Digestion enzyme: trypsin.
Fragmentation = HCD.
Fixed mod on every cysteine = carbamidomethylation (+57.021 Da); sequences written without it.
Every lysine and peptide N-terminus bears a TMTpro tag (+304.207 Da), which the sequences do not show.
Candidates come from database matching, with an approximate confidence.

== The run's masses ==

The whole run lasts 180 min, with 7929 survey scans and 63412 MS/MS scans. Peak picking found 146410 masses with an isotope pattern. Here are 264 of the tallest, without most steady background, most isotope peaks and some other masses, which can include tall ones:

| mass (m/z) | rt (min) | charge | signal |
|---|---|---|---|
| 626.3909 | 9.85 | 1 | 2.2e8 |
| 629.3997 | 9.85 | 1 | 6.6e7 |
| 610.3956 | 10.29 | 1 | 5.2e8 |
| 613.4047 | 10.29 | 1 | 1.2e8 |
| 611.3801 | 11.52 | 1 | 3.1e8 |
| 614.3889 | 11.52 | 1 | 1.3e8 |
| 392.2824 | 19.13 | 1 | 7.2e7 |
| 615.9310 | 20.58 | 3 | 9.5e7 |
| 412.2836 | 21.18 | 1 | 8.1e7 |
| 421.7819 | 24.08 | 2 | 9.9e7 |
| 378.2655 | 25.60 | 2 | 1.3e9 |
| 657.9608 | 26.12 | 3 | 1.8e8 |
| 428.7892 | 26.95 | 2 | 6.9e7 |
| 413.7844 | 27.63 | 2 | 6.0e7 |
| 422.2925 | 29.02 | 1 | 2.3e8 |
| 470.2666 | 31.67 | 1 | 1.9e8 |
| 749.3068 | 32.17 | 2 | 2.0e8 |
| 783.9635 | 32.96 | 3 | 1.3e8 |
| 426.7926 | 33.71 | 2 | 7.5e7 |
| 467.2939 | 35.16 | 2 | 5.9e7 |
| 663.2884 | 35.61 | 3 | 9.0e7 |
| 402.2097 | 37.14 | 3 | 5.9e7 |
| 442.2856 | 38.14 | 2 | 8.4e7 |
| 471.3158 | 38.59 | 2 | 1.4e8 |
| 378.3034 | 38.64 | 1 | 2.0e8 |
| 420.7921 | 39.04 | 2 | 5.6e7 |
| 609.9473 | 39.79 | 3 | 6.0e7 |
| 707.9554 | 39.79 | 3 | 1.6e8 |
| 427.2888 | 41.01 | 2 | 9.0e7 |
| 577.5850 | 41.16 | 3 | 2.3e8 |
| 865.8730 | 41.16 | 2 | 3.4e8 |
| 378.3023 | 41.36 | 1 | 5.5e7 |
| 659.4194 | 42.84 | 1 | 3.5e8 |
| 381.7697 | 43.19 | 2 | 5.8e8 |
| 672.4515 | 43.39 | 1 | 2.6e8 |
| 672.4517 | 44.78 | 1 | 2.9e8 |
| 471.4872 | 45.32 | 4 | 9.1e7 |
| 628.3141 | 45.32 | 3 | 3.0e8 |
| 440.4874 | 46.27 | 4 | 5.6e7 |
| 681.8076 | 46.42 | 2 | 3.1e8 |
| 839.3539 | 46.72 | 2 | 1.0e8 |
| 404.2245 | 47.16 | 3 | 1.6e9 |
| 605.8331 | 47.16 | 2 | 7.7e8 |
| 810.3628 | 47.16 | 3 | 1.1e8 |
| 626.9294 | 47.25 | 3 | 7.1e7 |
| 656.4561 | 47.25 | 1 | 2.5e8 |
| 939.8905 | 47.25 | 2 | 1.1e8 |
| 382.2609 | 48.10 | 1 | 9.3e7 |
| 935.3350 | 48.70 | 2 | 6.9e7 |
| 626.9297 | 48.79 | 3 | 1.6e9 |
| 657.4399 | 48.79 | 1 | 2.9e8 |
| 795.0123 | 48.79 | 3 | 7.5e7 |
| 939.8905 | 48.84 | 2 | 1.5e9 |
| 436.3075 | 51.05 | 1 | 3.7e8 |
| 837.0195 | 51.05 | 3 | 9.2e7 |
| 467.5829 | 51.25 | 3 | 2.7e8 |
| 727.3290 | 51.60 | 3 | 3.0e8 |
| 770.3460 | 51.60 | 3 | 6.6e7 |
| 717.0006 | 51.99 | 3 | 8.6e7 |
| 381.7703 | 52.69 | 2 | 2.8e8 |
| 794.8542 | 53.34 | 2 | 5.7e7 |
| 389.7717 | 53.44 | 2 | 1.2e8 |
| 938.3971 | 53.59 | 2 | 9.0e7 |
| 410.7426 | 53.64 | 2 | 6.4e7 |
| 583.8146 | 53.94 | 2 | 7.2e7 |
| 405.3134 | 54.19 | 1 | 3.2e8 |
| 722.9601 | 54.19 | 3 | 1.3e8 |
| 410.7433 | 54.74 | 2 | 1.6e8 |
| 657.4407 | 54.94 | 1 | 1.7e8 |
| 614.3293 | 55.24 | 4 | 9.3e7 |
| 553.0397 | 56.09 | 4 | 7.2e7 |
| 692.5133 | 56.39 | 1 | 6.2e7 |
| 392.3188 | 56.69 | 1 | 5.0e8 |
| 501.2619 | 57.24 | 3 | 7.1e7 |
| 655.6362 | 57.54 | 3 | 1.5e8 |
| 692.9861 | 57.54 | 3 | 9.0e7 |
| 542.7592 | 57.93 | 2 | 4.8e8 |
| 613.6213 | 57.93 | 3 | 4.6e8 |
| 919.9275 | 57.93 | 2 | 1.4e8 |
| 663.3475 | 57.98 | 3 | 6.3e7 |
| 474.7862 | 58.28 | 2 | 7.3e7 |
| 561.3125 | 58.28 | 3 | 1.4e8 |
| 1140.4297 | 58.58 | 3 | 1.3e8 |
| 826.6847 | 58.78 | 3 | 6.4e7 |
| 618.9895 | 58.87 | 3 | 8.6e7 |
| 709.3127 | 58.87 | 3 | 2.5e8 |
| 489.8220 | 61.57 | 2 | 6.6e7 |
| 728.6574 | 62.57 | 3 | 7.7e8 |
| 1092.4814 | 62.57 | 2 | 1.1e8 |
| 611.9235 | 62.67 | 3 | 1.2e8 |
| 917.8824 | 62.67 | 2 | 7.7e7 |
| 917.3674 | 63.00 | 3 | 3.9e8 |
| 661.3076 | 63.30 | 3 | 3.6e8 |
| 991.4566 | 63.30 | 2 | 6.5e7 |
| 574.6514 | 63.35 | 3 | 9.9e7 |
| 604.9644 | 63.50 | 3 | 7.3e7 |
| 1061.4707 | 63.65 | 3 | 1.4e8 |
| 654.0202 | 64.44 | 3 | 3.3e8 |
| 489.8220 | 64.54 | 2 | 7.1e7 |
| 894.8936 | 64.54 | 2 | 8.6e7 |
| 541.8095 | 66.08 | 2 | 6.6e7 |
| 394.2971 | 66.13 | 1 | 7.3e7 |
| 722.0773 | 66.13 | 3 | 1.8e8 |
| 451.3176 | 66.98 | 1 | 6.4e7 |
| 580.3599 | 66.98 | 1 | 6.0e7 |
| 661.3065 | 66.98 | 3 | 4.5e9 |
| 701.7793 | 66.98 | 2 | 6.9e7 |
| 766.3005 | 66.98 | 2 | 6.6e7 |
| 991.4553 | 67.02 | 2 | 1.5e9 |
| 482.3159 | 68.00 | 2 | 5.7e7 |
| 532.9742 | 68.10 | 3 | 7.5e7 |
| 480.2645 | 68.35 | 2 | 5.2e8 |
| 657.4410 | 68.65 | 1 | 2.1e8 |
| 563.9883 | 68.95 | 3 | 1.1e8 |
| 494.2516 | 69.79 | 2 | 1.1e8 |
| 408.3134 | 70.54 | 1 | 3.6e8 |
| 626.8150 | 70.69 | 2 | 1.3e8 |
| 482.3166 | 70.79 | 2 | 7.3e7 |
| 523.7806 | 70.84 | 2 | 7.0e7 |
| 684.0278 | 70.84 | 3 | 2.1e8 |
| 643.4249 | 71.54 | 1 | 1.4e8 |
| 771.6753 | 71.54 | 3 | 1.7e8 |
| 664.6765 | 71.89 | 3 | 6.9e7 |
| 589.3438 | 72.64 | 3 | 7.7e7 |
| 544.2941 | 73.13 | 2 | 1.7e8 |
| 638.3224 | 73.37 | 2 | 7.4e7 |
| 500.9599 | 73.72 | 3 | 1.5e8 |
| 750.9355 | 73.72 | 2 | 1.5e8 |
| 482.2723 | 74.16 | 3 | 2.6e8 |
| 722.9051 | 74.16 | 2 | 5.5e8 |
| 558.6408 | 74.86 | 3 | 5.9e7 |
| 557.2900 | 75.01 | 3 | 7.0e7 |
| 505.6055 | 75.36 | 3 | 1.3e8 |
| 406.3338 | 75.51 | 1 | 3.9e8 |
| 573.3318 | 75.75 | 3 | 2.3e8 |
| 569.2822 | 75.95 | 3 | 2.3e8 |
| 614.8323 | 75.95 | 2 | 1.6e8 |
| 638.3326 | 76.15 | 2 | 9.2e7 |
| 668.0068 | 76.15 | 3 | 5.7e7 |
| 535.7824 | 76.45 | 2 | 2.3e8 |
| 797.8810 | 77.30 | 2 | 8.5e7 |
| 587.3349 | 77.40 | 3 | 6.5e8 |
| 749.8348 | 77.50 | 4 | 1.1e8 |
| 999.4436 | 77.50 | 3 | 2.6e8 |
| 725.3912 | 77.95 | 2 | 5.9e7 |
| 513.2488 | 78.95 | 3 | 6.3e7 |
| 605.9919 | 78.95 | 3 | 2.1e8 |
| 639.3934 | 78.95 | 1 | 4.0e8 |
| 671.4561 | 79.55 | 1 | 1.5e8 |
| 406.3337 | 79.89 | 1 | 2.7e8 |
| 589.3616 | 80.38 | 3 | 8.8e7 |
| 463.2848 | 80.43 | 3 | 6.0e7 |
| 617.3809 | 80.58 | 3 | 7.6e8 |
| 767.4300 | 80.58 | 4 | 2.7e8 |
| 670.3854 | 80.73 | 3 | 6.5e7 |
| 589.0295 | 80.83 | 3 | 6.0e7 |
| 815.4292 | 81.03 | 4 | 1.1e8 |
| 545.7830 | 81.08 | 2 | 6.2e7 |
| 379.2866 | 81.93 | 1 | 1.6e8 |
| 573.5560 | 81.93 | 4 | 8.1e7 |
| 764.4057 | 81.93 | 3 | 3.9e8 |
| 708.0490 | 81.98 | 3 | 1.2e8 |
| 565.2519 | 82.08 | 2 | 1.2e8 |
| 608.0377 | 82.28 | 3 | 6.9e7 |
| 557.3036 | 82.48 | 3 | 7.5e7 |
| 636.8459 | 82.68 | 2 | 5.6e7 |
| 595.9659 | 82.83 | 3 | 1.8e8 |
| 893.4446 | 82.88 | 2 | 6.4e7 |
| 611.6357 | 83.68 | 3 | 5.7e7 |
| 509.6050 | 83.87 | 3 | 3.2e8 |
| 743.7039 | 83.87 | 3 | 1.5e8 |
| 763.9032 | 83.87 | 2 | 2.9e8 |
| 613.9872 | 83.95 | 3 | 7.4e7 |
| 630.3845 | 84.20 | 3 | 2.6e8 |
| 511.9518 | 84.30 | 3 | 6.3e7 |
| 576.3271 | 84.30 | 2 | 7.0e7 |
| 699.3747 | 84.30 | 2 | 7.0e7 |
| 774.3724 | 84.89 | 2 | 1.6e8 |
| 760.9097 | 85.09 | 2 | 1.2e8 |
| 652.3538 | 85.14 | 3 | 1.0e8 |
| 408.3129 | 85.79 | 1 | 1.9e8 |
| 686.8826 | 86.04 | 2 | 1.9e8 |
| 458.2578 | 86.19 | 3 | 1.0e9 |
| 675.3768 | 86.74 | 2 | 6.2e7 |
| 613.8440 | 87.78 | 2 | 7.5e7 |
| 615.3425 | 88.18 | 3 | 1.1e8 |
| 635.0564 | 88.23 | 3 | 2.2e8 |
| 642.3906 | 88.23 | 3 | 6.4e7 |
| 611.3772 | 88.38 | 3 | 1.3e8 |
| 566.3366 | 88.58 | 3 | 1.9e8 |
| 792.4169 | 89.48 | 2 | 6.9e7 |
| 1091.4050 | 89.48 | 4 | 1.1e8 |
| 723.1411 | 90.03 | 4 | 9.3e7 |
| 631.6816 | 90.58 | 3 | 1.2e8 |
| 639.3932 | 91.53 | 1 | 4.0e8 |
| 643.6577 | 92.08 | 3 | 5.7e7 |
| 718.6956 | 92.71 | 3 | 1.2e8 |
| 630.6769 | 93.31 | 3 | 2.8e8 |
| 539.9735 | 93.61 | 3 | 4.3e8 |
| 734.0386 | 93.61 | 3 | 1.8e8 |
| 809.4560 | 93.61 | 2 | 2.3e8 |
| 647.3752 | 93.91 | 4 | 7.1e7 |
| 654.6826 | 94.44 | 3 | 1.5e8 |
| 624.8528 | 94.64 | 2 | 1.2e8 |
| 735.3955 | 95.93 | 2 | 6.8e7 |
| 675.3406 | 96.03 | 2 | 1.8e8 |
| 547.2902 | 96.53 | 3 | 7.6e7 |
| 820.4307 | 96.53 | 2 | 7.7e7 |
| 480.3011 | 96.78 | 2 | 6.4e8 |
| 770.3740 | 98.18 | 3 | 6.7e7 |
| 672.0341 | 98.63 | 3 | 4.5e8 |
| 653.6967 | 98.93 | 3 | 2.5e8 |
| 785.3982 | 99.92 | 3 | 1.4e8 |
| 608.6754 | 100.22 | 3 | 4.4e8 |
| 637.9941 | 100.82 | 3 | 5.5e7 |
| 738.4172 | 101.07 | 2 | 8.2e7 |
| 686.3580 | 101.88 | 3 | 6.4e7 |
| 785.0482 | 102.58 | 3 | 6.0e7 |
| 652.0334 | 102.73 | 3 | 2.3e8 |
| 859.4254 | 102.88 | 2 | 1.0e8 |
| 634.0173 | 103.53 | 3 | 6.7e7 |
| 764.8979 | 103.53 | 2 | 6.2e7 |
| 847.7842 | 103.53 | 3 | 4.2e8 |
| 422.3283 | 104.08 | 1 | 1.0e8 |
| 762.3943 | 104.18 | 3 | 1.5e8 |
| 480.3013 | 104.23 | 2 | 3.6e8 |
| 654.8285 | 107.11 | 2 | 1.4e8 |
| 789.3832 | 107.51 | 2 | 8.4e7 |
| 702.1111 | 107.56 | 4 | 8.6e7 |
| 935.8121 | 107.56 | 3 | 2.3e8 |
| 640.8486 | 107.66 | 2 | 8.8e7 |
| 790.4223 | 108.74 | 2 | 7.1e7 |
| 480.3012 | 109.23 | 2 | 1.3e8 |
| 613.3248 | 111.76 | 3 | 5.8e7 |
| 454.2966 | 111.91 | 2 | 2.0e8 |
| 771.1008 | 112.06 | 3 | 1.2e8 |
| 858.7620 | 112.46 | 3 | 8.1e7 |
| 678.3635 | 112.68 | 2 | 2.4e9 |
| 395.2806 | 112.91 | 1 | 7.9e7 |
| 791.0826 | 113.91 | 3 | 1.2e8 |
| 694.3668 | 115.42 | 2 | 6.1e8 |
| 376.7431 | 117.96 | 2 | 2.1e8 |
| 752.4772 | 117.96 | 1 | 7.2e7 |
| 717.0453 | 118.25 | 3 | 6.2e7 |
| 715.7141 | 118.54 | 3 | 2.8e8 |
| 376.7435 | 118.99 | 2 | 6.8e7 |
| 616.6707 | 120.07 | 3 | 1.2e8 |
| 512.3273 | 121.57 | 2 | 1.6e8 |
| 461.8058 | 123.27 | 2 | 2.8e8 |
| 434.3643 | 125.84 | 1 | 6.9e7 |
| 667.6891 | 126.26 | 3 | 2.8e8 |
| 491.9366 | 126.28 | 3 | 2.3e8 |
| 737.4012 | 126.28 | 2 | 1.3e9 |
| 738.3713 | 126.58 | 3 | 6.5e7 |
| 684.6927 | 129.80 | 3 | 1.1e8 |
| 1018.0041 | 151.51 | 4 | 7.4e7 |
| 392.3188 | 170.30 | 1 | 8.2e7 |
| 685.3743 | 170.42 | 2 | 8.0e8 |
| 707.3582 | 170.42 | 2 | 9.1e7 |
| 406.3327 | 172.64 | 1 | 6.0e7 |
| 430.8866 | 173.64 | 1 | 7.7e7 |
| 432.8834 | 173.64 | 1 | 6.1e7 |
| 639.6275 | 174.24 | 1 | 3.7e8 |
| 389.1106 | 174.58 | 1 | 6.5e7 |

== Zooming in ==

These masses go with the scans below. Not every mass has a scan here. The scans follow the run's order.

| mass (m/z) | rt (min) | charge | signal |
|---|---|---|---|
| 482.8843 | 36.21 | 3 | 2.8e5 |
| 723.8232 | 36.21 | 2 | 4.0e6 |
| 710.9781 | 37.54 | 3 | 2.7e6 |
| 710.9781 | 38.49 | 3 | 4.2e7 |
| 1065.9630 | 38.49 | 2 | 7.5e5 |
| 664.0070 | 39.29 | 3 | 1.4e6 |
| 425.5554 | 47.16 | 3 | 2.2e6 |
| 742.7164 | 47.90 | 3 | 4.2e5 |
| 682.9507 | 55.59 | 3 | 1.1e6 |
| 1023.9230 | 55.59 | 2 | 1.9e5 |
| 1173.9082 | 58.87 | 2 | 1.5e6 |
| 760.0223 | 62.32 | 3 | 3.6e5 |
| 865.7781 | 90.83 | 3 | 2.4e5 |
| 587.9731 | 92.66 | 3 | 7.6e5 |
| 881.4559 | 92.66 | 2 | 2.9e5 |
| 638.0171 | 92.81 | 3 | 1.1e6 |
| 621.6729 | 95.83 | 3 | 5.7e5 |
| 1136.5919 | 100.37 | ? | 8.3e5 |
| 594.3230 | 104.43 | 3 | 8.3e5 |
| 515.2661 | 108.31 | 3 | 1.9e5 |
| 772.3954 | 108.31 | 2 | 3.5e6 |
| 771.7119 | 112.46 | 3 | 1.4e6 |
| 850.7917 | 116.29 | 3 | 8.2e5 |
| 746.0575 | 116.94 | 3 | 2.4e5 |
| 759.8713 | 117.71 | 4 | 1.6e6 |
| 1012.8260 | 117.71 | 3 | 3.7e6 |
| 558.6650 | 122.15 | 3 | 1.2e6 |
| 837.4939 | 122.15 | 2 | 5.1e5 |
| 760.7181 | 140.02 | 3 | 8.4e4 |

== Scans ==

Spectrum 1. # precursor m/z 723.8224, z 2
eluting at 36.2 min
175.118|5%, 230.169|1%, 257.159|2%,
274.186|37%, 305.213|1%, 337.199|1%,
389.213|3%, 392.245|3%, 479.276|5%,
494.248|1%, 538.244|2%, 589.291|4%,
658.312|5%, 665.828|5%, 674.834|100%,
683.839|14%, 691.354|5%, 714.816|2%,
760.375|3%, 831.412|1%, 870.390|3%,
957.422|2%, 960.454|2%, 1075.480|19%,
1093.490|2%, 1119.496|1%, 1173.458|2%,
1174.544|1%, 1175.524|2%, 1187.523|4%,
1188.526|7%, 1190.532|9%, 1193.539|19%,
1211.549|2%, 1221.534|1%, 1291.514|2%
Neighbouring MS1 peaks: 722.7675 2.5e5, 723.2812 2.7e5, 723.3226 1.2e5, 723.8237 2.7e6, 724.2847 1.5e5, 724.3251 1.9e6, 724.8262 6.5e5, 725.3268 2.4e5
Rank 1: SSPDS(ph)AEDVR (secure, 99%)
Assigned peaks: 175.118 is y1, 257.159 is y2-NH3, 274.186 is y2, 305.213 is whole tag, 389.213 is y3, 392.245 is b1, 479.276 is b2, 589.291 is y5, 658.312 is y6-H3PO4, 674.834 is precursor-H3PO4++, 691.354 is b4, 714.816 is precursor-H2O++, 760.375 is b5-H3PO4, 831.412 is b6-H3PO4, 870.390 is y8-H3PO4, 957.422 is y9-H3PO4, 960.454 is b7-H3PO4, 1075.480 is b8-H3PO4, 1173.458 is b8, 1174.544 is b9-H3PO4

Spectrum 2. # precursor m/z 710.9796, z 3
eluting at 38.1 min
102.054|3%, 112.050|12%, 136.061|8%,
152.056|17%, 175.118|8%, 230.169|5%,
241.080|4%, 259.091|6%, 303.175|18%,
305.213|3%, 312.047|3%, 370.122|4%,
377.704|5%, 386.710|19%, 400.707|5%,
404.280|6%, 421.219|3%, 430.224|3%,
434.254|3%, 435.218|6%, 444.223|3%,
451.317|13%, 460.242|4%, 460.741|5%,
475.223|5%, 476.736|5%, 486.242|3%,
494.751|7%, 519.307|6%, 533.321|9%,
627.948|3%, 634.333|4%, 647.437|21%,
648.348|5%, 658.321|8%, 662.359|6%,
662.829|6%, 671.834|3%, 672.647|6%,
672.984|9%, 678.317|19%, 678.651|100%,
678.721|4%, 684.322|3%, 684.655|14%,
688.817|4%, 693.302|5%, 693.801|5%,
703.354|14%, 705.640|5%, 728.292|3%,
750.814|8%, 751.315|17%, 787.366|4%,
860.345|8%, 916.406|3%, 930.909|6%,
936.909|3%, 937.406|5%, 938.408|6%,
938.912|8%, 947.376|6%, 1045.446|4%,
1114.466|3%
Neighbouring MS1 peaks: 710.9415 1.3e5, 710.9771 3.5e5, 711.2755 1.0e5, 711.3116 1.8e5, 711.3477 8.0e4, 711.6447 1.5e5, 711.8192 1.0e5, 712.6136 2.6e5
Rank 1: IDDRDS(ph)EEEGPSNQR (secure, 99%)
Assigned peaks: 102.054 is E immonium, 175.118 is y1, 303.175 is y2, 305.213 is whole tag, 460.242 is b5++, 486.242 is y4-H2O, 494.751 is b6-H3PO4++, 533.321 is b2, 648.348 is b3, 658.321 is y6, 678.317 is precursor-H3PO4+++, 693.302 is y12-H3PO4++, 693.801 is y12-H3PO4++ isotope, 728.292 is b9-H2O++, 750.814 is y13-H3PO4++, 787.366 is y7, 916.406 is y8, 1045.446 is y9, 1114.466 is y10-H3PO4

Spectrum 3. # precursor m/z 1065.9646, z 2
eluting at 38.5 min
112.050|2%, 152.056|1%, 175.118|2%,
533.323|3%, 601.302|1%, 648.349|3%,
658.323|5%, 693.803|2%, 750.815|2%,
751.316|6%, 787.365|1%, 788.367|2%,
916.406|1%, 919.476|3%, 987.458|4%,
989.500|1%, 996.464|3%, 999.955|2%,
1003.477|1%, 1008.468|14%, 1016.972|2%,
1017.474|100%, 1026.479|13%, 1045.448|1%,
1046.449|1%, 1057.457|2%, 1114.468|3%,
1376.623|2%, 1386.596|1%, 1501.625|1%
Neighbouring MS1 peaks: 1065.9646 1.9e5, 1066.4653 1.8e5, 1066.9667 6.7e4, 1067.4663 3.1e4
The same neutral mass as scan 2, at another charge and at about the same time. Recurring here: scan 2's b2, b3, y1, y6, y7, y8 and y9.
Rank 1: IDDRDS(ph)EEEGPSNQR (secure, 99%)
Assigned peaks: 175.118 is y1, 533.323 is b2, 601.302 is y5, 648.349 is b3, 658.323 is y6, 750.815 is y13-H3PO4++, 787.365 is y7, 916.406 is y8, 919.476 is b5, 1016.972 is precursor-H3PO4++, 1045.448 is y9, 1046.449 is y9 isotope, 1057.457 is precursor-NH3++, 1114.468 is y10-H3PO4

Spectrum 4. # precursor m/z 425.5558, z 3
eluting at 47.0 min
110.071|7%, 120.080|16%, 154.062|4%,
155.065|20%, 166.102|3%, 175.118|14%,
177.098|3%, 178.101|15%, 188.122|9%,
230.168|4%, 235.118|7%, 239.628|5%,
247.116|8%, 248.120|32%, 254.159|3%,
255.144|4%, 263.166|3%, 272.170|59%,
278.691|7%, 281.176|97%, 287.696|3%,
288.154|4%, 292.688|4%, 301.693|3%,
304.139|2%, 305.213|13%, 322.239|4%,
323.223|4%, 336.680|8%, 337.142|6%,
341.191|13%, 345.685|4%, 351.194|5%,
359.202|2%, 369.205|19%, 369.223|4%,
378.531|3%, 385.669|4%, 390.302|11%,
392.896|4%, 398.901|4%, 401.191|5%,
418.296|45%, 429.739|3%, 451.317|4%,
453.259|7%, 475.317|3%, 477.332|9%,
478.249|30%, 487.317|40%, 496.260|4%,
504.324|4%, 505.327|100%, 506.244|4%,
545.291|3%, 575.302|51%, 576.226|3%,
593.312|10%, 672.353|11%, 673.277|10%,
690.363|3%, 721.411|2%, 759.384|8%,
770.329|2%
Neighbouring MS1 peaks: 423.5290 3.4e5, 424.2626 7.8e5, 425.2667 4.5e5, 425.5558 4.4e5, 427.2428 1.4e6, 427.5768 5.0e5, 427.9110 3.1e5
Rank 1: LSPPHS(ph)PR (secure, 99%)
Assigned peaks: 110.071 is H immonium, 175.118 is y1, 235.118 is int(PH), 239.628 is y4-H3PO4++, 254.159 is y2-H2O, 255.144 is y2-NH3, 272.170 is y2, 288.154 is y5-H3PO4++, 305.213 is whole tag, 336.680 is y6-H3PO4++, 337.142 is y5++, 341.191 is y3-H3PO4, 385.669 is y6++, 390.302 is a1, 392.896 is precursor-H3PO4+++, 418.296 is b1, 453.259 is b6-H3PO4++, 477.332 is a2, 478.249 is y4-H3PO4, 487.317 is b2-H2O, 505.327 is b2, 575.302 is y5-H3PO4, 576.226 is y4, 672.353 is y6-H3PO4, 673.277 is y5, 759.384 is y7-H3PO4, 770.329 is y6

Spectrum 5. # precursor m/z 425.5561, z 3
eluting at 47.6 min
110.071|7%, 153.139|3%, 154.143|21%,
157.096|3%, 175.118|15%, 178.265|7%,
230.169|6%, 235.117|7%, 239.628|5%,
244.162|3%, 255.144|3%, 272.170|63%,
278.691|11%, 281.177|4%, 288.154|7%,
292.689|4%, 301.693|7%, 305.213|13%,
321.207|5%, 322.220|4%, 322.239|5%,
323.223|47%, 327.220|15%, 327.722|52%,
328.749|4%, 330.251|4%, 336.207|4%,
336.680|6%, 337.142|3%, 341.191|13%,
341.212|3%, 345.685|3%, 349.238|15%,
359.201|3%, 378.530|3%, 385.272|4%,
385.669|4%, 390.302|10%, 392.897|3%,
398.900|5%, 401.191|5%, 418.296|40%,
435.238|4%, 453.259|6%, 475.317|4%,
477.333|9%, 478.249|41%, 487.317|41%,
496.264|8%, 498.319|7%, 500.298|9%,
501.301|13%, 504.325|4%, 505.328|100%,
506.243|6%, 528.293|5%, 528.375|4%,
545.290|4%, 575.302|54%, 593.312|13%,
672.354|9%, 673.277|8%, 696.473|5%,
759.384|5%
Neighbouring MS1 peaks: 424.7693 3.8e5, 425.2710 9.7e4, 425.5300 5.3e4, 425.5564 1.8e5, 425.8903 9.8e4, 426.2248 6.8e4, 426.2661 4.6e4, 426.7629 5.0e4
The same neutral mass and time as scan 4, whose b2, y2, y5, y5++ and y6++ are here too. So it is probably the same peptide, although on its own this scan gives no match.
Rank 1: none found

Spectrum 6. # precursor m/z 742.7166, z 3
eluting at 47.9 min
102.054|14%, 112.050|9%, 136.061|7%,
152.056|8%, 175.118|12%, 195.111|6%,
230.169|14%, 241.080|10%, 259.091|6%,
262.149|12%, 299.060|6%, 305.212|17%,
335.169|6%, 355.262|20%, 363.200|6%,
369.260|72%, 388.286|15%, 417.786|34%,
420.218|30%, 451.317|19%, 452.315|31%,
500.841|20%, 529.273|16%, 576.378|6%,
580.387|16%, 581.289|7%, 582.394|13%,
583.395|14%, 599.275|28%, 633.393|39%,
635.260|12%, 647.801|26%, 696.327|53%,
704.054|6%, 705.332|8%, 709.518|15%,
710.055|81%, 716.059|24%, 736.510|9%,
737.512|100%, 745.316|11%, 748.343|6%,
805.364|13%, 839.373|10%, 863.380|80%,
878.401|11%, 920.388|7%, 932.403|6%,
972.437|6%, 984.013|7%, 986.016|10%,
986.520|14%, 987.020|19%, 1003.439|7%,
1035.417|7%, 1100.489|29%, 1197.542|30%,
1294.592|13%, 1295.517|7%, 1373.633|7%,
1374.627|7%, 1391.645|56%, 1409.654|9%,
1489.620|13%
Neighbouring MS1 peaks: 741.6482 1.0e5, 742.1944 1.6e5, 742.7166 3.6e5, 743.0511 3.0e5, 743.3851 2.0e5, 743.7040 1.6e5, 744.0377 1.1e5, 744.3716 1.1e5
Rank 1: KPPPPAS(ph)PGSSDSSAR (secure, 98%)
Assigned peaks: 175.118 is y1, 195.111 is int(PP), 305.212 is whole tag, 363.200 is int(PPPA), 369.260 is b1++, 417.786 is b2++, 420.218 is y4, 599.275 is y13-H3PO4++, 633.393 is b7-H3PO4++, 647.801 is y14-H3PO4++, 696.327 is y15-H3PO4++, 709.518 is a1, 710.055 is precursor-H3PO4+++, 737.512 is b1, 745.316 is y15++, 863.380 is y9, 932.403 is y10-H3PO4, 1003.439 is y11-H3PO4, 1100.489 is y12-H3PO4, 1197.542 is y13-H3PO4, 1294.592 is y14-H3PO4, 1295.517 is y13, 1391.645 is y15-H3PO4, 1489.620 is y15

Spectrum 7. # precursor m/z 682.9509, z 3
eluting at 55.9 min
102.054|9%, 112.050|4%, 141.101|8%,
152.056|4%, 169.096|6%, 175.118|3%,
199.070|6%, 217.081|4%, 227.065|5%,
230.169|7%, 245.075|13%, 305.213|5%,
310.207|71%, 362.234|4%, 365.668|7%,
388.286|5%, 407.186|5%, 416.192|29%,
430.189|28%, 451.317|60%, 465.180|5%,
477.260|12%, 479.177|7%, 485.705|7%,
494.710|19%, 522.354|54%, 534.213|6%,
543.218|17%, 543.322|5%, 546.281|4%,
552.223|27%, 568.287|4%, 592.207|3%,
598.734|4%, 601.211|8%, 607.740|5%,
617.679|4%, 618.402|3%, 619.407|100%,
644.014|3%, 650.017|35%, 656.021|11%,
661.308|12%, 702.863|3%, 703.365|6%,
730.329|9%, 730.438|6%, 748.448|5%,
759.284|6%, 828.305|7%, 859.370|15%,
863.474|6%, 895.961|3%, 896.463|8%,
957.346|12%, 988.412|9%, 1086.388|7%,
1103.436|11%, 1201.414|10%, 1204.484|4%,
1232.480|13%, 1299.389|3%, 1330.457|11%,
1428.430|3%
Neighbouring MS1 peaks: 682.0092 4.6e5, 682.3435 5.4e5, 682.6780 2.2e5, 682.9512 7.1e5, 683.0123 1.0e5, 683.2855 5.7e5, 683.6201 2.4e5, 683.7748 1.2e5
Rank 1: GDS(ph)DS(ph)EEDEPAK (secure, 99%)
Assigned peaks: 102.054 is E immonium, 141.101 is int(PA-CO), 169.096 is int(PA), 217.081 is int(ED-CO), 227.065 is int(ED-H2O), 245.075 is int(ED), 305.213 is whole tag, 310.207 is y3++, 362.234 is b1, 451.317 is y1, 477.260 is b2, 522.354 is y2, 546.281 is b3-H3PO4, 619.407 is y3, 661.308 is b4-H3PO4, 730.438 is y4-H2O, 748.448 is y4, 759.284 is b4, 828.305 is b5-H3PO4, 863.474 is y5, 957.346 is b6-H3PO4, 1086.388 is b7-H3PO4, 1201.414 is b8-H3PO4, 1299.389 is b8, 1330.457 is b9-H3PO4, 1428.430 is b9

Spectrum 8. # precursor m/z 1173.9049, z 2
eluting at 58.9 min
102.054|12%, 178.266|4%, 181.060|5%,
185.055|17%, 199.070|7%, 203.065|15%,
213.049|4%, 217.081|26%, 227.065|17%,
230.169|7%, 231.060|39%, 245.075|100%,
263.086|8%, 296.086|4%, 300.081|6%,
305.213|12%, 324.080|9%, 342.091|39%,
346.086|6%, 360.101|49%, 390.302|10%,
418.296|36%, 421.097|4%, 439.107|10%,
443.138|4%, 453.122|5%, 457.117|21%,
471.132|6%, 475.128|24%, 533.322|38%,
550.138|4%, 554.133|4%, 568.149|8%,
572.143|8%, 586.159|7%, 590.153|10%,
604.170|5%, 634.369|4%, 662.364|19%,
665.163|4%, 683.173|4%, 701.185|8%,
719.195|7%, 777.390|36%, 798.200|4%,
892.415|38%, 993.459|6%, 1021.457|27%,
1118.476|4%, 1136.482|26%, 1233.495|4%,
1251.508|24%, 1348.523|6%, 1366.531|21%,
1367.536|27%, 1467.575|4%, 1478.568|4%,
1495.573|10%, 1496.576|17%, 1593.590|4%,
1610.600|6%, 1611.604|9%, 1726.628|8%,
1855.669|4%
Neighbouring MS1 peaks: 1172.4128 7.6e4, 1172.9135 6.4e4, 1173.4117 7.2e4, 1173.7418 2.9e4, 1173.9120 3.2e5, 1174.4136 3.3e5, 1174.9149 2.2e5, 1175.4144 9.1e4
Rank 1: LDEDDEDDDEDDEDDED (secure, 99%)
Assigned peaks: 102.054 is E immonium, 203.065 is int(DD-CO), 231.060 is int(DD), 245.075 is y2-H2O, 263.086 is y2, 305.213 is whole tag, 346.086 is int(DDD), 360.101 is y3-H2O, 390.302 is a1, 418.296 is b1, 475.128 is y4-H2O, 533.322 is b2, 604.170 is y5-H2O, 634.369 is a3, 662.364 is b3, 719.195 is y6-H2O, 777.390 is b4, 892.415 is b5, 993.459 is a6, 1021.457 is b6, 1118.476 is b7-H2O, 1136.482 is b7, 1233.495 is b8-H2O, 1251.508 is b8, 1348.523 is b9-H2O, 1366.531 is b9, 1367.536 is b9 isotope, 1467.575 is a10, 1495.573 is b10, 1496.576 is b10 isotope, 1610.600 is b11, 1611.604 is b11 isotope

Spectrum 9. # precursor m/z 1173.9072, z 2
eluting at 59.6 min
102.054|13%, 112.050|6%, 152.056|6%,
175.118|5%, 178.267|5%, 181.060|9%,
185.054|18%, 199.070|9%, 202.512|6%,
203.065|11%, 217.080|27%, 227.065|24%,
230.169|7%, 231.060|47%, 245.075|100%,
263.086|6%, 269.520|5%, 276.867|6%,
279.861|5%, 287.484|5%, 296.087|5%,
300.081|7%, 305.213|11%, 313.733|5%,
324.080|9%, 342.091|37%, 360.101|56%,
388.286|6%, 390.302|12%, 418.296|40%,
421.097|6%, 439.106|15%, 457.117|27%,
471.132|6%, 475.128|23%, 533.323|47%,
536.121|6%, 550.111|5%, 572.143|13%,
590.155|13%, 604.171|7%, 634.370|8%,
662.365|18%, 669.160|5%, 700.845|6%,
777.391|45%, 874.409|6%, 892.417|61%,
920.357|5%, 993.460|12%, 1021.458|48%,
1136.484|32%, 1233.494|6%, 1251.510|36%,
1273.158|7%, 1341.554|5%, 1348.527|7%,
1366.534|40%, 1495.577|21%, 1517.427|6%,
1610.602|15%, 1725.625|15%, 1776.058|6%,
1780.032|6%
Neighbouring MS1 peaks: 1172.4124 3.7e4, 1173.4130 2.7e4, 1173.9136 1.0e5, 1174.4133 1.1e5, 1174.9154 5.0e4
The same precursor as scan 8. Shared peaks include that scan's b5, b6, b7, b8, b9, b10, b11 and y2.
Rank 1: LDEDDEDDDEDDEDDED (secure, 99%)
Assigned peaks: 102.054 is E immonium, 203.065 is int(DD-CO), 231.060 is int(DD), 245.075 is y2-H2O, 263.086 is y2, 305.213 is whole tag, 360.101 is y3-H2O, 390.302 is a1, 418.296 is b1, 475.128 is y4-H2O, 533.323 is b2, 604.171 is y5-H2O, 634.370 is a3, 662.365 is b3, 777.391 is b4, 874.409 is b5-H2O, 892.417 is b5, 993.460 is a6, 1021.458 is b6, 1136.484 is b7, 1233.494 is b8-H2O, 1251.510 is b8, 1348.527 is b9-H2O, 1366.534 is b9, 1495.577 is b10, 1610.602 is b11, 1725.625 is b12

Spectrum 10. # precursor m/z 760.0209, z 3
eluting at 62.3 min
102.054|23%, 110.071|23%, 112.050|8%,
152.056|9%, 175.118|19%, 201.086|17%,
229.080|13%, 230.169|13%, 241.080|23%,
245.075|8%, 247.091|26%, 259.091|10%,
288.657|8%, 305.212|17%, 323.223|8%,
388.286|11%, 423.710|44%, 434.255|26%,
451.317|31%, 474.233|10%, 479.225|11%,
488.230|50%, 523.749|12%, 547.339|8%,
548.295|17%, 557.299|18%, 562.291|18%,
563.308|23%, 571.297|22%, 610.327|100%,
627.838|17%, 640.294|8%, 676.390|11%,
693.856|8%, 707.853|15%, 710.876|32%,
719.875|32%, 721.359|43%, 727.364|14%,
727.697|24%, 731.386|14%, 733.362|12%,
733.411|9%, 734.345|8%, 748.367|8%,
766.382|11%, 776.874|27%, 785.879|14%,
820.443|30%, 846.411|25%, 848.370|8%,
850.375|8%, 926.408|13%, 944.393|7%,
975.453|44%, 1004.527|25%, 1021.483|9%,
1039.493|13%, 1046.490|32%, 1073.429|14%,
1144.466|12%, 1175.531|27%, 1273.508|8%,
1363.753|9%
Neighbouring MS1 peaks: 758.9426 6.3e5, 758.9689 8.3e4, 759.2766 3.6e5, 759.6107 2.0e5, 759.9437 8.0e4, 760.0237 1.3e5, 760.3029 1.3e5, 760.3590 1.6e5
Rank 1: NSGLGSPSHLCSS(ph)PPGPSR (probable, 90%); or NSGLGSPSHLCS(ph)SPPGPSR (outside chance, 10%)
Assigned peaks under the best match: 110.071 is H immonium, 175.118 is y1, 305.212 is whole tag, 562.291 is b9-H2O++, 563.308 is b3, 571.297 is b9++, 610.327 is y6, 627.838 is b10++, 676.390 is b4, 707.853 is b11++, 727.364 is precursor-H3PO4+++, 727.697 is precursor-H3PO4+++ isotope, 733.411 is b5, 766.382 is y8-H3PO4, 785.879 is b13-H3PO4++, 820.443 is b6, 926.408 is y9-H3PO4, 1004.527 is b8, 1039.493 is y10-H3PO4

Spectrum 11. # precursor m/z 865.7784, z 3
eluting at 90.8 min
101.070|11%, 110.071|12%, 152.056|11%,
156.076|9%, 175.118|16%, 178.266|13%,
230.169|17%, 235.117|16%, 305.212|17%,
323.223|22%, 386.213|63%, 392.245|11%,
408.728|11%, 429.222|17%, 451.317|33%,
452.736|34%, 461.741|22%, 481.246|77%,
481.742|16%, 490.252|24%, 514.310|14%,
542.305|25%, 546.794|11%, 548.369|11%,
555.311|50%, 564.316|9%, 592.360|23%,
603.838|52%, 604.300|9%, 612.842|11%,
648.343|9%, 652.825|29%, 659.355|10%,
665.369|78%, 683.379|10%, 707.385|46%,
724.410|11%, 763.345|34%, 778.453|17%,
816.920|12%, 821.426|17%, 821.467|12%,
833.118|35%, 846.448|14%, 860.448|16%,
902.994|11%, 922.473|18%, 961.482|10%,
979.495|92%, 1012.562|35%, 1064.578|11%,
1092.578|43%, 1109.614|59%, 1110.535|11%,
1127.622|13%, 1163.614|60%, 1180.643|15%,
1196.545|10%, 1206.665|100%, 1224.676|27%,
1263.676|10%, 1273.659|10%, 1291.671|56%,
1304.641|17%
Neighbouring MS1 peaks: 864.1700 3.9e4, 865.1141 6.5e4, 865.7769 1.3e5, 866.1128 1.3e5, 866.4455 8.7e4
Rank 1: STVDNTGLAQPPPHIPVT(ph)PNR (secure, 98%)
Assigned peaks: 101.070 is Q immonium, 110.071 is H immonium, 175.118 is y1, 235.117 is int(PH), 305.212 is whole tag, 386.213 is y3, 392.245 is b1, 429.222 is int(PPPH), 542.305 is int(PPPHI), 555.311 is y10-H3PO4++, 592.360 is b3, 603.838 is y11-H3PO4++, 604.300 is y10++, 652.825 is y11++, 665.369 is y6-H3PO4, 707.385 is b4, 763.345 is y6, 778.453 is y7-H3PO4, 821.426 is b5, 833.118 is precursor-H3PO4+++, 860.448 is b14++, 922.473 is b6, 961.482 is b7-H2O, 979.495 is b7, 1012.562 is y9-H3PO4, 1064.578 is a8, 1092.578 is b8, 1109.614 is y10-H3PO4, 1110.535 is y9, 1163.614 is b9, 1206.665 is y11-H3PO4, 1263.676 is a10, 1273.659 is b10-H2O, 1291.671 is b10, 1304.641 is y11

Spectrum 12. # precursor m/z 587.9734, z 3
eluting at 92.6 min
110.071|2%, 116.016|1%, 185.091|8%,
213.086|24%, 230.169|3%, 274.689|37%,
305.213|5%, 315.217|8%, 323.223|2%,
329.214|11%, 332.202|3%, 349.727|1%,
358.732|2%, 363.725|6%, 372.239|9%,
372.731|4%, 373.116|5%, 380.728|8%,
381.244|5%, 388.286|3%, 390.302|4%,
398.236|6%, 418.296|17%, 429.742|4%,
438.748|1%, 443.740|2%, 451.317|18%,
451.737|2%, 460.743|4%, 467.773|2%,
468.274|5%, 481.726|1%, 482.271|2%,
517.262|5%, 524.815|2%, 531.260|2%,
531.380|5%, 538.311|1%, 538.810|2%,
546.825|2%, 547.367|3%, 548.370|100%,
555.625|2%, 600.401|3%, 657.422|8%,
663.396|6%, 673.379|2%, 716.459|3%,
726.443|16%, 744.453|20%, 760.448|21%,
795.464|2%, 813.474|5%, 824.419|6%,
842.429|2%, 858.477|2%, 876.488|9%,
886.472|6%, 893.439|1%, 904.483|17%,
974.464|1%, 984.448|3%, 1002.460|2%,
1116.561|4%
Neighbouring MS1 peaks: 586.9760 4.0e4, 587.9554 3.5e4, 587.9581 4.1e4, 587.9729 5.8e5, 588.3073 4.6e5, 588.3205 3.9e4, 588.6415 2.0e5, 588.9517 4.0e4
Rank 1: ILS(ph)GSCPDPK (secure, 99%)
Assigned peaks: 185.091 is int(PD-CO), 213.086 is int(PD), 274.689 is y2++, 305.213 is whole tag, 332.202 is y3++, 373.116 is int(CPD), 380.728 is y4++, 390.302 is a1, 418.296 is b1, 451.317 is y1, 451.737 is y5-H2O++, 460.743 is y5++, 531.380 is b2, 548.370 is y2, 600.401 is b3-H3PO4, 657.422 is b4-H3PO4, 663.396 is y3, 744.453 is b5-H3PO4, 760.448 is y4, 824.419 is b5-H2O, 842.429 is b5, 904.483 is b6-H3PO4, 974.464 is a6, 984.448 is b6-H2O, 1002.460 is b6, 1116.561 is b8-H3PO4

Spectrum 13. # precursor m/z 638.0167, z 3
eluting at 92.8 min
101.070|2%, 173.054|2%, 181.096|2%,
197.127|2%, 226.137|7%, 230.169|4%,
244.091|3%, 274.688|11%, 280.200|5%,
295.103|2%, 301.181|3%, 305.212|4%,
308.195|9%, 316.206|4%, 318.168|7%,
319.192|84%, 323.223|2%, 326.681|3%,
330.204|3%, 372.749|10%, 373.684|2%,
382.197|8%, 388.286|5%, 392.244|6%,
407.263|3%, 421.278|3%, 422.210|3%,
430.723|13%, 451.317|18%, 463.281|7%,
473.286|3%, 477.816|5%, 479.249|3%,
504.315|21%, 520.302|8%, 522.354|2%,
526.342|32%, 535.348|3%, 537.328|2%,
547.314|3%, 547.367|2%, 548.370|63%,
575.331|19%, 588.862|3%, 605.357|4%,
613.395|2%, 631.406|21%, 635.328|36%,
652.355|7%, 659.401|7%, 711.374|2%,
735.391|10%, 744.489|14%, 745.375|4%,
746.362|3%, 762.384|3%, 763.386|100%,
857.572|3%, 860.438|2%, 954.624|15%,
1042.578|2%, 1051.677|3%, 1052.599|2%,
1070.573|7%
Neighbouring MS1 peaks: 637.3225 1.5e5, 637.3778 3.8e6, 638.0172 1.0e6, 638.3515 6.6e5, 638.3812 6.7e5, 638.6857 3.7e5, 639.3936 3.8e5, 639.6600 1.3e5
Rank 1: SAGDQPPLLT(ph)PK (secure, 99%)
Assigned peaks: 101.070 is Q immonium, 173.054 is int(GD), 244.091 is int(DQ), 274.688 is y2++, 295.103 is int(LT(ph)), 305.212 is whole tag, 308.195 is int(PPL), 316.206 is y3-H3PO4++, 372.749 is y4-H3PO4++, 392.244 is b1, 421.278 is int(PPLL), 451.317 is y1, 463.281 is b2, 477.816 is y6-H3PO4++, 520.302 is b3, 526.342 is y7-H3PO4++, 548.370 is y2, 575.331 is y7++, 605.357 is precursor-H3PO4+++, 631.406 is y3-H3PO4, 635.328 is b4, 711.374 is y3-H2O, 735.391 is a5, 744.489 is y4-H3PO4, 745.375 is b5-H2O, 746.362 is b5-NH3, 763.386 is b5, 857.572 is y5-H3PO4, 860.438 is b6, 954.624 is y6-H3PO4, 1042.578 is a8, 1051.677 is y7-H3PO4, 1052.599 is y6, 1070.573 is b8

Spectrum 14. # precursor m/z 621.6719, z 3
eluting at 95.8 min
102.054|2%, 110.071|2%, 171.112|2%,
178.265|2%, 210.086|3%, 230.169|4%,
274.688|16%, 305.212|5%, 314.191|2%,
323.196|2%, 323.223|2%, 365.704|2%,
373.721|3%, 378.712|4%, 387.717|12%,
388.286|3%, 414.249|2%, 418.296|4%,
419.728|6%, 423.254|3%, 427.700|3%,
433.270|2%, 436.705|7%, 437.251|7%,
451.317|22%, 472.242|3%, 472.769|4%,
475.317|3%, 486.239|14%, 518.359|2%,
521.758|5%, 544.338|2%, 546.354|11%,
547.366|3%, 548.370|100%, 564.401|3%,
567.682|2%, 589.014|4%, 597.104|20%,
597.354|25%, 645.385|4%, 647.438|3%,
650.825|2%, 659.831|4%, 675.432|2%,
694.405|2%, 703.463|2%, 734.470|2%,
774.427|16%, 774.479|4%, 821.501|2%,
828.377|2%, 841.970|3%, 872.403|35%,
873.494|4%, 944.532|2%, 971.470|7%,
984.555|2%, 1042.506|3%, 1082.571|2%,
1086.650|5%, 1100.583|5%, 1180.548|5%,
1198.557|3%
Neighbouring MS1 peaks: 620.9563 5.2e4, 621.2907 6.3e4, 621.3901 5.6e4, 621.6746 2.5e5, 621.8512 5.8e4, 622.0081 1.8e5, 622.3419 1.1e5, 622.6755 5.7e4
Rank 1: LGS(ph)TEVASSVPK (probable, 90%); or LGST(ph)EVASSVPK (outside chance, 10%)
Assigned peaks under the best match: 102.054 is E immonium, 171.112 is int(VA), 274.688 is y2++, 305.212 is whole tag, 418.296 is b1, 451.317 is y1, 475.317 is b2, 544.338 is b3-H3PO4, 548.370 is y2, 589.014 is precursor-H3PO4+++, 645.385 is b4-H3PO4, 647.438 is y3, 734.470 is y4, 774.427 is b5-H3PO4, 821.501 is y5, 872.403 is b5, 873.494 is b6-H3PO4, 944.532 is b7-H3PO4, 971.470 is b6, 1042.506 is b7, 1198.557 is b9-H2O

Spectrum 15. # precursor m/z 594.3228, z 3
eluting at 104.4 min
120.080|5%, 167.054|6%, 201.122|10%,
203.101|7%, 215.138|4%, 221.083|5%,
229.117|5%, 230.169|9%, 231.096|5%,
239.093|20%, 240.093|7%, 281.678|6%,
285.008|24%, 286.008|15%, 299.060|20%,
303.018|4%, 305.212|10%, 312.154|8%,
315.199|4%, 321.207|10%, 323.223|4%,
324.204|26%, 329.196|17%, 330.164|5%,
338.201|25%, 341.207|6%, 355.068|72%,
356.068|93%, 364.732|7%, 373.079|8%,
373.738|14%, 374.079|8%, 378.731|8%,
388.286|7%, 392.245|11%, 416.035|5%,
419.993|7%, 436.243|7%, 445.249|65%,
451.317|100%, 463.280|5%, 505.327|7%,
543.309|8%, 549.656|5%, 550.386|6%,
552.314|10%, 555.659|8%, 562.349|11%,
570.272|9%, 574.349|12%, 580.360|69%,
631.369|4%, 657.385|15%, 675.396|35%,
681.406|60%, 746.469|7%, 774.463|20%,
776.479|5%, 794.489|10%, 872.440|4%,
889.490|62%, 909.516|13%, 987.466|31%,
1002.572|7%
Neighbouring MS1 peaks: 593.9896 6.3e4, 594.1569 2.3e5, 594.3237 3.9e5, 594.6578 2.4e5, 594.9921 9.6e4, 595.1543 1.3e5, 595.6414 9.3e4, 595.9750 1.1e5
Rank 1: SIS(ph)TVDLTEK (probable, 90%); or SIST(ph)VDLTEK (outside chance, 10%)
Assigned peaks under the best match: 201.122 is int(TV), 203.101 is int(TE-CO), 215.138 is int(LT), 229.117 is int(DL), 231.096 is int(TE), 281.678 is y2-H2O++, 305.212 is whole tag, 312.154 is int(DLT-H2O), 330.164 is int(DLT), 341.207 is y3++, 392.245 is b1, 451.317 is y1, 505.327 is b2, 562.349 is y2-H2O, 574.349 is b3-H3PO4, 580.360 is y2, 675.396 is b4-H3PO4, 681.406 is y3, 774.463 is b5-H3PO4, 776.479 is y4-H2O, 794.489 is y4, 872.440 is b5, 889.490 is b6-H3PO4, 909.516 is y5, 987.466 is b6, 1002.572 is b7-H3PO4

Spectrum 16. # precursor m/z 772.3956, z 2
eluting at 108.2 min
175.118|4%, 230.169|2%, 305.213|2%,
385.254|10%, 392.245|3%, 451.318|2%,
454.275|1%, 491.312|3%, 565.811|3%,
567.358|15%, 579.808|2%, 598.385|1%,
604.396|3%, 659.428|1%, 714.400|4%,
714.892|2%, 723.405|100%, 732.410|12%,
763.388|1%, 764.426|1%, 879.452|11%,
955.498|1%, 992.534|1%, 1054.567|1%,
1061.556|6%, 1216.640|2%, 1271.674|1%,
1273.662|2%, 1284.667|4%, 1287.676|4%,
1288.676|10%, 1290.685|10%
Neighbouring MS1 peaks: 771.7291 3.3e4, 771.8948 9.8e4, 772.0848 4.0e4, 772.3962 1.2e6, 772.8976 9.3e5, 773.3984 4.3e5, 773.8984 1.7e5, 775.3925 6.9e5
Rank 1: SVICDIS(ph)PLR (secure, 99%)
Assigned peaks: 175.118 is y1, 305.213 is whole tag, 385.254 is y3, 392.245 is b1, 454.275 is y4-H3PO4, 491.312 is b2, 567.358 is y5-H3PO4, 604.396 is b3, 723.405 is precursor-H3PO4++, 763.388 is precursor-H2O++, 764.426 is b4, 879.452 is b5, 955.498 is y8-H3PO4, 992.534 is b6, 1054.567 is y9-H3PO4, 1061.556 is b7-H3PO4

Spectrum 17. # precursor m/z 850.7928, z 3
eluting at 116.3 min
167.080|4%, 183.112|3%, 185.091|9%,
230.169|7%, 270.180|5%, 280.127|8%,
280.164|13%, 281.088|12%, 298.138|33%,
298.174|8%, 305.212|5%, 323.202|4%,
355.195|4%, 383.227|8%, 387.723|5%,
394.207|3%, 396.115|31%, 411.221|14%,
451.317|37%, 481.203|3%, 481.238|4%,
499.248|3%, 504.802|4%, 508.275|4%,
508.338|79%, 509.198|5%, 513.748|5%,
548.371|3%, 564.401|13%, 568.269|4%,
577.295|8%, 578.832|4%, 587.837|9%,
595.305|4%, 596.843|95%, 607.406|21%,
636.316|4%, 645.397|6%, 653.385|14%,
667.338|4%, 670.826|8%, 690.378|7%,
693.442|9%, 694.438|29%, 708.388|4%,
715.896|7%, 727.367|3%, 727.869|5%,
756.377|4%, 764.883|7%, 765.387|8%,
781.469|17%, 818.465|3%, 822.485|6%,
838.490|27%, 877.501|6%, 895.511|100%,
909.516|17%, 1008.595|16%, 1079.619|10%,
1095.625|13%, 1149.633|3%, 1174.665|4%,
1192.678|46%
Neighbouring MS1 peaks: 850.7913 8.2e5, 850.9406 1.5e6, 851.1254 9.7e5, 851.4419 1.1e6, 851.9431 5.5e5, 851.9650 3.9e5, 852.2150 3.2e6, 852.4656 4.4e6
Rank 1: RTT(ph)EATLNSLGISEELK (uncertain, 60%); or RT(ph)TEATLNSLGISEELK (outside chance, 35%)
Assigned peaks under the best match: 305.212 is whole tag, 323.202 is b3-H3PO4++, 387.723 is b4-H3PO4++, 451.317 is y1, 513.748 is b6-H2O++, 564.401 is y2, 636.316 is b8++, 645.397 is b3-H3PO4, 670.826 is b9-H2O++, 693.442 is y3, 715.896 is b11-H3PO4++, 727.367 is b10-H2O++, 727.869 is b10-H2O++ isotope, 756.377 is b11-NH3++, 764.883 is b11++, 765.387 is b11++ isotope, 822.485 is y4, 909.516 is y5, 1079.619 is y7

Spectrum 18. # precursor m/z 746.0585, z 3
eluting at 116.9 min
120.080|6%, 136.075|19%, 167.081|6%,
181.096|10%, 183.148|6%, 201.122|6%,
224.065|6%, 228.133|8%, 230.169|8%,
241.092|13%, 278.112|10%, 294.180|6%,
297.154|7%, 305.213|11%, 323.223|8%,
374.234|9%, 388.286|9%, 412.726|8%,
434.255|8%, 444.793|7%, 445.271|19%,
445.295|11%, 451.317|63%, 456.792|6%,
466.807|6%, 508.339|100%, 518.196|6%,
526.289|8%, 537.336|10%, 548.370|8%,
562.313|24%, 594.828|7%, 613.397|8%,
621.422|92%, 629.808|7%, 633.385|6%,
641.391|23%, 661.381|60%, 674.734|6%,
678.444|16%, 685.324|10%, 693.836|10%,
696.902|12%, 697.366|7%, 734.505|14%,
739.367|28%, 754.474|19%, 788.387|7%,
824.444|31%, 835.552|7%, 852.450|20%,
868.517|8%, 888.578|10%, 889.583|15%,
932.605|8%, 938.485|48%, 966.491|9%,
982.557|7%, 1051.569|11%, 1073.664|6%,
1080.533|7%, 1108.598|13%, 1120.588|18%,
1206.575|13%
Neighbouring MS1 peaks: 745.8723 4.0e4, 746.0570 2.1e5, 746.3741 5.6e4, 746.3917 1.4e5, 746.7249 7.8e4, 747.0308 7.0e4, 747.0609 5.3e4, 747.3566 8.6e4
Rank 1: S(ph)APVINNGS(ph)PTILGK (probable, 95%)
Assigned peaks: 228.133 is int(IN), 305.213 is whole tag, 445.271 is b2-H3PO4, 451.317 is y1, 466.807 is y6++, 508.339 is y2, 621.422 is y3, 641.391 is b4-H3PO4, 734.505 is y4, 739.367 is b4, 754.474 is b5-H3PO4, 835.552 is y5, 852.450 is b5, 868.517 is b6-H3PO4, 932.605 is y6, 966.491 is b6, 982.557 is b7-H3PO4, 1080.533 is b7, 1206.575 is b9-H3PO4

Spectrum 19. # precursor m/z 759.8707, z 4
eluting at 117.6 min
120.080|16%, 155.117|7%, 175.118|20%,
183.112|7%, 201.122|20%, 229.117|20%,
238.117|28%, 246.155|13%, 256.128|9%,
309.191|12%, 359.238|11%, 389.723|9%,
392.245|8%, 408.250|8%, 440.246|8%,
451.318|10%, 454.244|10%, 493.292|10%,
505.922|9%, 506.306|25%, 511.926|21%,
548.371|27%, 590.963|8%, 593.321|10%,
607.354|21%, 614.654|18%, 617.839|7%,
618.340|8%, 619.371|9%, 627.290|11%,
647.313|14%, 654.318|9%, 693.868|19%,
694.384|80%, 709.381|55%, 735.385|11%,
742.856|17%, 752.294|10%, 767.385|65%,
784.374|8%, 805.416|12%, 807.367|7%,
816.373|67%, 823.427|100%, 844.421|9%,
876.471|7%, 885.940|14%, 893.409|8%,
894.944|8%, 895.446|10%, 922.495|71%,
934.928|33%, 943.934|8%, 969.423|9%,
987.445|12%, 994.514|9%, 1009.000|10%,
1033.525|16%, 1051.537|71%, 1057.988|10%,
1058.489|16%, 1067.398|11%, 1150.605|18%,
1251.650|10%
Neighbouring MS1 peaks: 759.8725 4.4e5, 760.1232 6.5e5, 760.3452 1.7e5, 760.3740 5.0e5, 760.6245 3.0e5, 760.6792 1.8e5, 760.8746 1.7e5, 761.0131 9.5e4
Rank 1: STFS(ph)PTPRPEM(ox)PGTVEVESTFLAR (probable, 90%)
Assigned peaks: 120.080 is F immonium, 175.118 is y1, 183.112 is int(TV-H2O), 201.122 is int(TV), 229.117 is int(VE), 238.117 is int(PGT-H2O), 246.155 is y2, 256.128 is int(PGT), 359.238 is y3, 392.245 is b1, 493.292 is b2, 506.306 is y4, 607.354 is y5, 627.290 is int(PRPEM(ox)), 693.868 is b10-H3PO4++, 694.384 is y6, 709.381 is b4-H3PO4, 742.856 is b10++, 767.385 is b11-H3PO4++, 805.416 is y7-H2O, 816.373 is b11++, 823.427 is y7, 844.421 is b13-H3PO4++, 893.409 is b13++, 894.944 is b14-H3PO4++, 895.446 is b14-H3PO4++ isotope, 922.495 is y8, 934.928 is b14-H2O++, 943.934 is b14++, 987.445 is b6-H2O, 1009.000 is b16-H3PO4++, 1033.525 is y9-H2O, 1051.537 is y9, 1057.988 is b16++, 1058.489 is b16++ isotope, 1150.605 is y10, 1251.650 is y11

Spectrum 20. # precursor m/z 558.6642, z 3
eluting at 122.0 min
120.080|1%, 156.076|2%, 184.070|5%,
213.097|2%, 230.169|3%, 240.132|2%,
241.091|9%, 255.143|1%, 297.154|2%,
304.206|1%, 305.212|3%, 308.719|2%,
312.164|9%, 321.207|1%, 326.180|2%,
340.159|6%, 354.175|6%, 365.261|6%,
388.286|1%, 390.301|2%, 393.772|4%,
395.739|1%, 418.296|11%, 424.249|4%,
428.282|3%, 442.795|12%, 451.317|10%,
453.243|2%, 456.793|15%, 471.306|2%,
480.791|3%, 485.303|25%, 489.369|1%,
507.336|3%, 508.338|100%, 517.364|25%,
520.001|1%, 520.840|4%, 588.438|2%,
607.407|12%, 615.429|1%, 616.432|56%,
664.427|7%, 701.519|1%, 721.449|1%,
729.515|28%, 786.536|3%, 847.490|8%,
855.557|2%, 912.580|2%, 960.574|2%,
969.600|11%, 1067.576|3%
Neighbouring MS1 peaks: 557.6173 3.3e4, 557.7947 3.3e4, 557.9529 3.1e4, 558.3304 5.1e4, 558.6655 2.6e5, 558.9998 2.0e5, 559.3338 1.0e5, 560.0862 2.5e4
Rank 1: LVVLGS(ph)GGVGK (probable, 85%); or LVVIGS(ph)GGVGK (outside chance, 15%)
Assigned peaks under the best match: 304.206 is y3++, 305.212 is whole tag, 390.301 is a1, 395.739 is y6-H3PO4++, 418.296 is b1, 424.249 is y7-H3PO4++, 451.317 is y1, 480.791 is y8-H3PO4++, 489.369 is a2, 508.338 is y2, 517.364 is b2, 588.438 is a3, 607.407 is y3, 616.432 is b3, 664.427 is y4, 701.519 is a4, 721.449 is y5, 729.515 is b4, 786.536 is b5, 847.490 is y7-H3PO4, 855.557 is b6-H3PO4, 912.580 is b7-H3PO4, 960.574 is y8-H3PO4, 969.600 is b8-H3PO4, 1067.576 is b8

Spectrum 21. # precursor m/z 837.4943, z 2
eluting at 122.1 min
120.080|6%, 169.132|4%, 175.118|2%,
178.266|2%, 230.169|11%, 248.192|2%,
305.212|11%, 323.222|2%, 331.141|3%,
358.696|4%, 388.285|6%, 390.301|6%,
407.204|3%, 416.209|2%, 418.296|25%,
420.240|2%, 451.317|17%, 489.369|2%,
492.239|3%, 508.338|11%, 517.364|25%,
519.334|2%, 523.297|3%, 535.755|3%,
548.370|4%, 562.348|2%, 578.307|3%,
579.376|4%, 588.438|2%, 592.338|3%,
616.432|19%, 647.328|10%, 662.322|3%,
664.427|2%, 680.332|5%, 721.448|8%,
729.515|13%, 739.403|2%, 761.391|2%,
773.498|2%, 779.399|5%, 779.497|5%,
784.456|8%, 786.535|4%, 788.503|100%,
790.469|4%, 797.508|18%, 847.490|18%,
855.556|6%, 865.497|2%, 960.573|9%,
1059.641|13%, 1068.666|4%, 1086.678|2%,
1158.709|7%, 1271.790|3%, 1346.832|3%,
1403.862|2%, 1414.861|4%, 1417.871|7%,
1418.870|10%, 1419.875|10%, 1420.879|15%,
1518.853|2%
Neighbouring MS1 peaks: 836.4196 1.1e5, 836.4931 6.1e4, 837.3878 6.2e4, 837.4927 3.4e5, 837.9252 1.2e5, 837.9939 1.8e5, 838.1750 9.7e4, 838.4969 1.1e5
Same neutral mass as scan 20, in a different charge state and at about the same time. The peaks in common include that scan's b2, b3, b4, b5, y1, y2, y4 and y5.
Rank 1: LVVLGS(ph)GGVGK (probable, 85%); or LVVIGS(ph)GGVGK (outside chance, 15%)
Assigned peaks under the best match: 305.212 is whole tag, 390.301 is a1, 418.296 is b1, 451.317 is y1, 489.369 is a2, 508.338 is y2, 517.364 is b2, 588.438 is a3, 616.432 is b3, 664.427 is y4, 721.448 is y5, 729.515 is b4, 786.535 is b5, 788.503 is precursor-H3PO4++, 790.469 is y6-H3PO4, 847.490 is y7-H3PO4, 855.556 is b6-H3PO4, 960.573 is y8-H3PO4, 1059.641 is y9-H3PO4, 1068.666 is b9-H3PO4, 1158.709 is y10-H3PO4

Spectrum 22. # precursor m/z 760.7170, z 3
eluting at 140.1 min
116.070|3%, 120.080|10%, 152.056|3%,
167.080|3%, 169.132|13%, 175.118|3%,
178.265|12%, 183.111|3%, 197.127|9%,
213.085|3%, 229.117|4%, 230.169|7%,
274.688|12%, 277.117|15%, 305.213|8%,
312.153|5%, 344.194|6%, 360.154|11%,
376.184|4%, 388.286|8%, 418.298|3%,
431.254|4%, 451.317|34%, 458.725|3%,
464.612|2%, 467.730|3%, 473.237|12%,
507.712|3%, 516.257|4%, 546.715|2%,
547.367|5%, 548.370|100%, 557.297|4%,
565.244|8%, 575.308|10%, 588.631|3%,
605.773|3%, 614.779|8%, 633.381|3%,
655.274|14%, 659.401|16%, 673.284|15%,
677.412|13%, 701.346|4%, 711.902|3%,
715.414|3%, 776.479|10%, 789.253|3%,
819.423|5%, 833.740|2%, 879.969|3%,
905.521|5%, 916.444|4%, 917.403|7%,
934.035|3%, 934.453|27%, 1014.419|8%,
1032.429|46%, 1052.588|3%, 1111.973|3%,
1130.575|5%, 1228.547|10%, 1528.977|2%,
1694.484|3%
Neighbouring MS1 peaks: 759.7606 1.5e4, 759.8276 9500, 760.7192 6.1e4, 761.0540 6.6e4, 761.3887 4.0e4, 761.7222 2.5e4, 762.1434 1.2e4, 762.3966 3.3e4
Rank 1: GS(ph)GSPFDPVFEVEPK (probable, 85%); or GSGS(ph)PFDPVFEVEPK (outside chance, 10%)
Assigned peaks under the best match: 120.080 is F immonium, 169.132 is int(PV-CO), 197.127 is int(PV), 213.085 is int(DP), 229.117 is int(EV), 274.688 is y2++, 277.117 is int(FE), 305.213 is whole tag, 312.153 is int(DPV), 344.194 is int(PVF), 360.154 is int(PFD), 376.184 is int(VFE), 431.254 is b2-H3PO4, 451.317 is y1, 473.237 is int(PVFE), 548.370 is y2, 575.308 is b4-H3PO4, 655.274 is b4-H2O, 659.401 is y3-H2O, 673.284 is b4, 677.412 is y3, 701.346 is int(PVFEVE), 776.479 is y4, 819.423 is b6-H3PO4, 905.521 is y5, 917.403 is b6, 934.453 is b7-H3PO4, 1014.419 is b7-H2O, 1032.429 is b7, 1052.588 is y6, 1130.575 is b9-H3PO4, 1228.547 is b9

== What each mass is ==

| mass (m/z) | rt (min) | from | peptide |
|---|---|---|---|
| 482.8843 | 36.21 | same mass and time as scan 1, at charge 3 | SSPDS(ph)AEDVR |
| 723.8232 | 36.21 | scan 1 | SSPDS(ph)AEDVR |
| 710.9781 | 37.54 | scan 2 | IDDRDS(ph)EEEGPSNQR |
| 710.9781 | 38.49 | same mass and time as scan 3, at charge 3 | IDDRDS(ph)EEEGPSNQR |
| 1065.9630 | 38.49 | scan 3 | IDDRDS(ph)EEEGPSNQR |
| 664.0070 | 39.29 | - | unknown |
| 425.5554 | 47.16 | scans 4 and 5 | LSPPHS(ph)PR |
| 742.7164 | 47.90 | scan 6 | KPPPPAS(ph)PGSSDSSAR |
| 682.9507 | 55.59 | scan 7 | GDS(ph)DS(ph)EEDEPAK |
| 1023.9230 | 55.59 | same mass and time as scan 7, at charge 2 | GDS(ph)DS(ph)EEDEPAK |
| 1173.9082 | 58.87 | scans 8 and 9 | LDEDDEDDDEDDEDDED |
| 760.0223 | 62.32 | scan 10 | NSGLGSPSHLCSS(ph)PPGPSR (site uncertain) |
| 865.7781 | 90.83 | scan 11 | STVDNTGLAQPPPHIPVT(ph)PNR |
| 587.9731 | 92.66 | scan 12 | ILS(ph)GSCPDPK |
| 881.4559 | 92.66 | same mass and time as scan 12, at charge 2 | ILS(ph)GSCPDPK |
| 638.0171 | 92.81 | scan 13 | SAGDQPPLLT(ph)PK |
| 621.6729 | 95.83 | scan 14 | LGS(ph)TEVASSVPK (site uncertain) |
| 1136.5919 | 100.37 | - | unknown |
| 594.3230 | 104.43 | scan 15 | SIS(ph)TVDLTEK (site uncertain) |
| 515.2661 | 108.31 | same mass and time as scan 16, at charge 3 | SVICDIS(ph)PLR |
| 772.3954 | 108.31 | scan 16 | SVICDIS(ph)PLR |
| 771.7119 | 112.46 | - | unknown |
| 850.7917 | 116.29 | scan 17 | RTT(ph)EATLNSLGISEELK (site uncertain) |
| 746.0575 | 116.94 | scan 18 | S(ph)APVINNGS(ph)PTILGK |
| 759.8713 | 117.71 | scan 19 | STFS(ph)PTPRPEM(ox)PGTVEVESTFLAR |
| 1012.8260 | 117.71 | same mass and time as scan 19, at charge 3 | STFS(ph)PTPRPEM(ox)PGTVEVESTFLAR |
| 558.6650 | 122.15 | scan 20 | LVVLGS(ph)GGVGK |
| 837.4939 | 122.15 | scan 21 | LVVLGS(ph)GGVGK |
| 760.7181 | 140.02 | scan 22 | GS(ph)GSPFDPVFEVEPK (site uncertain) |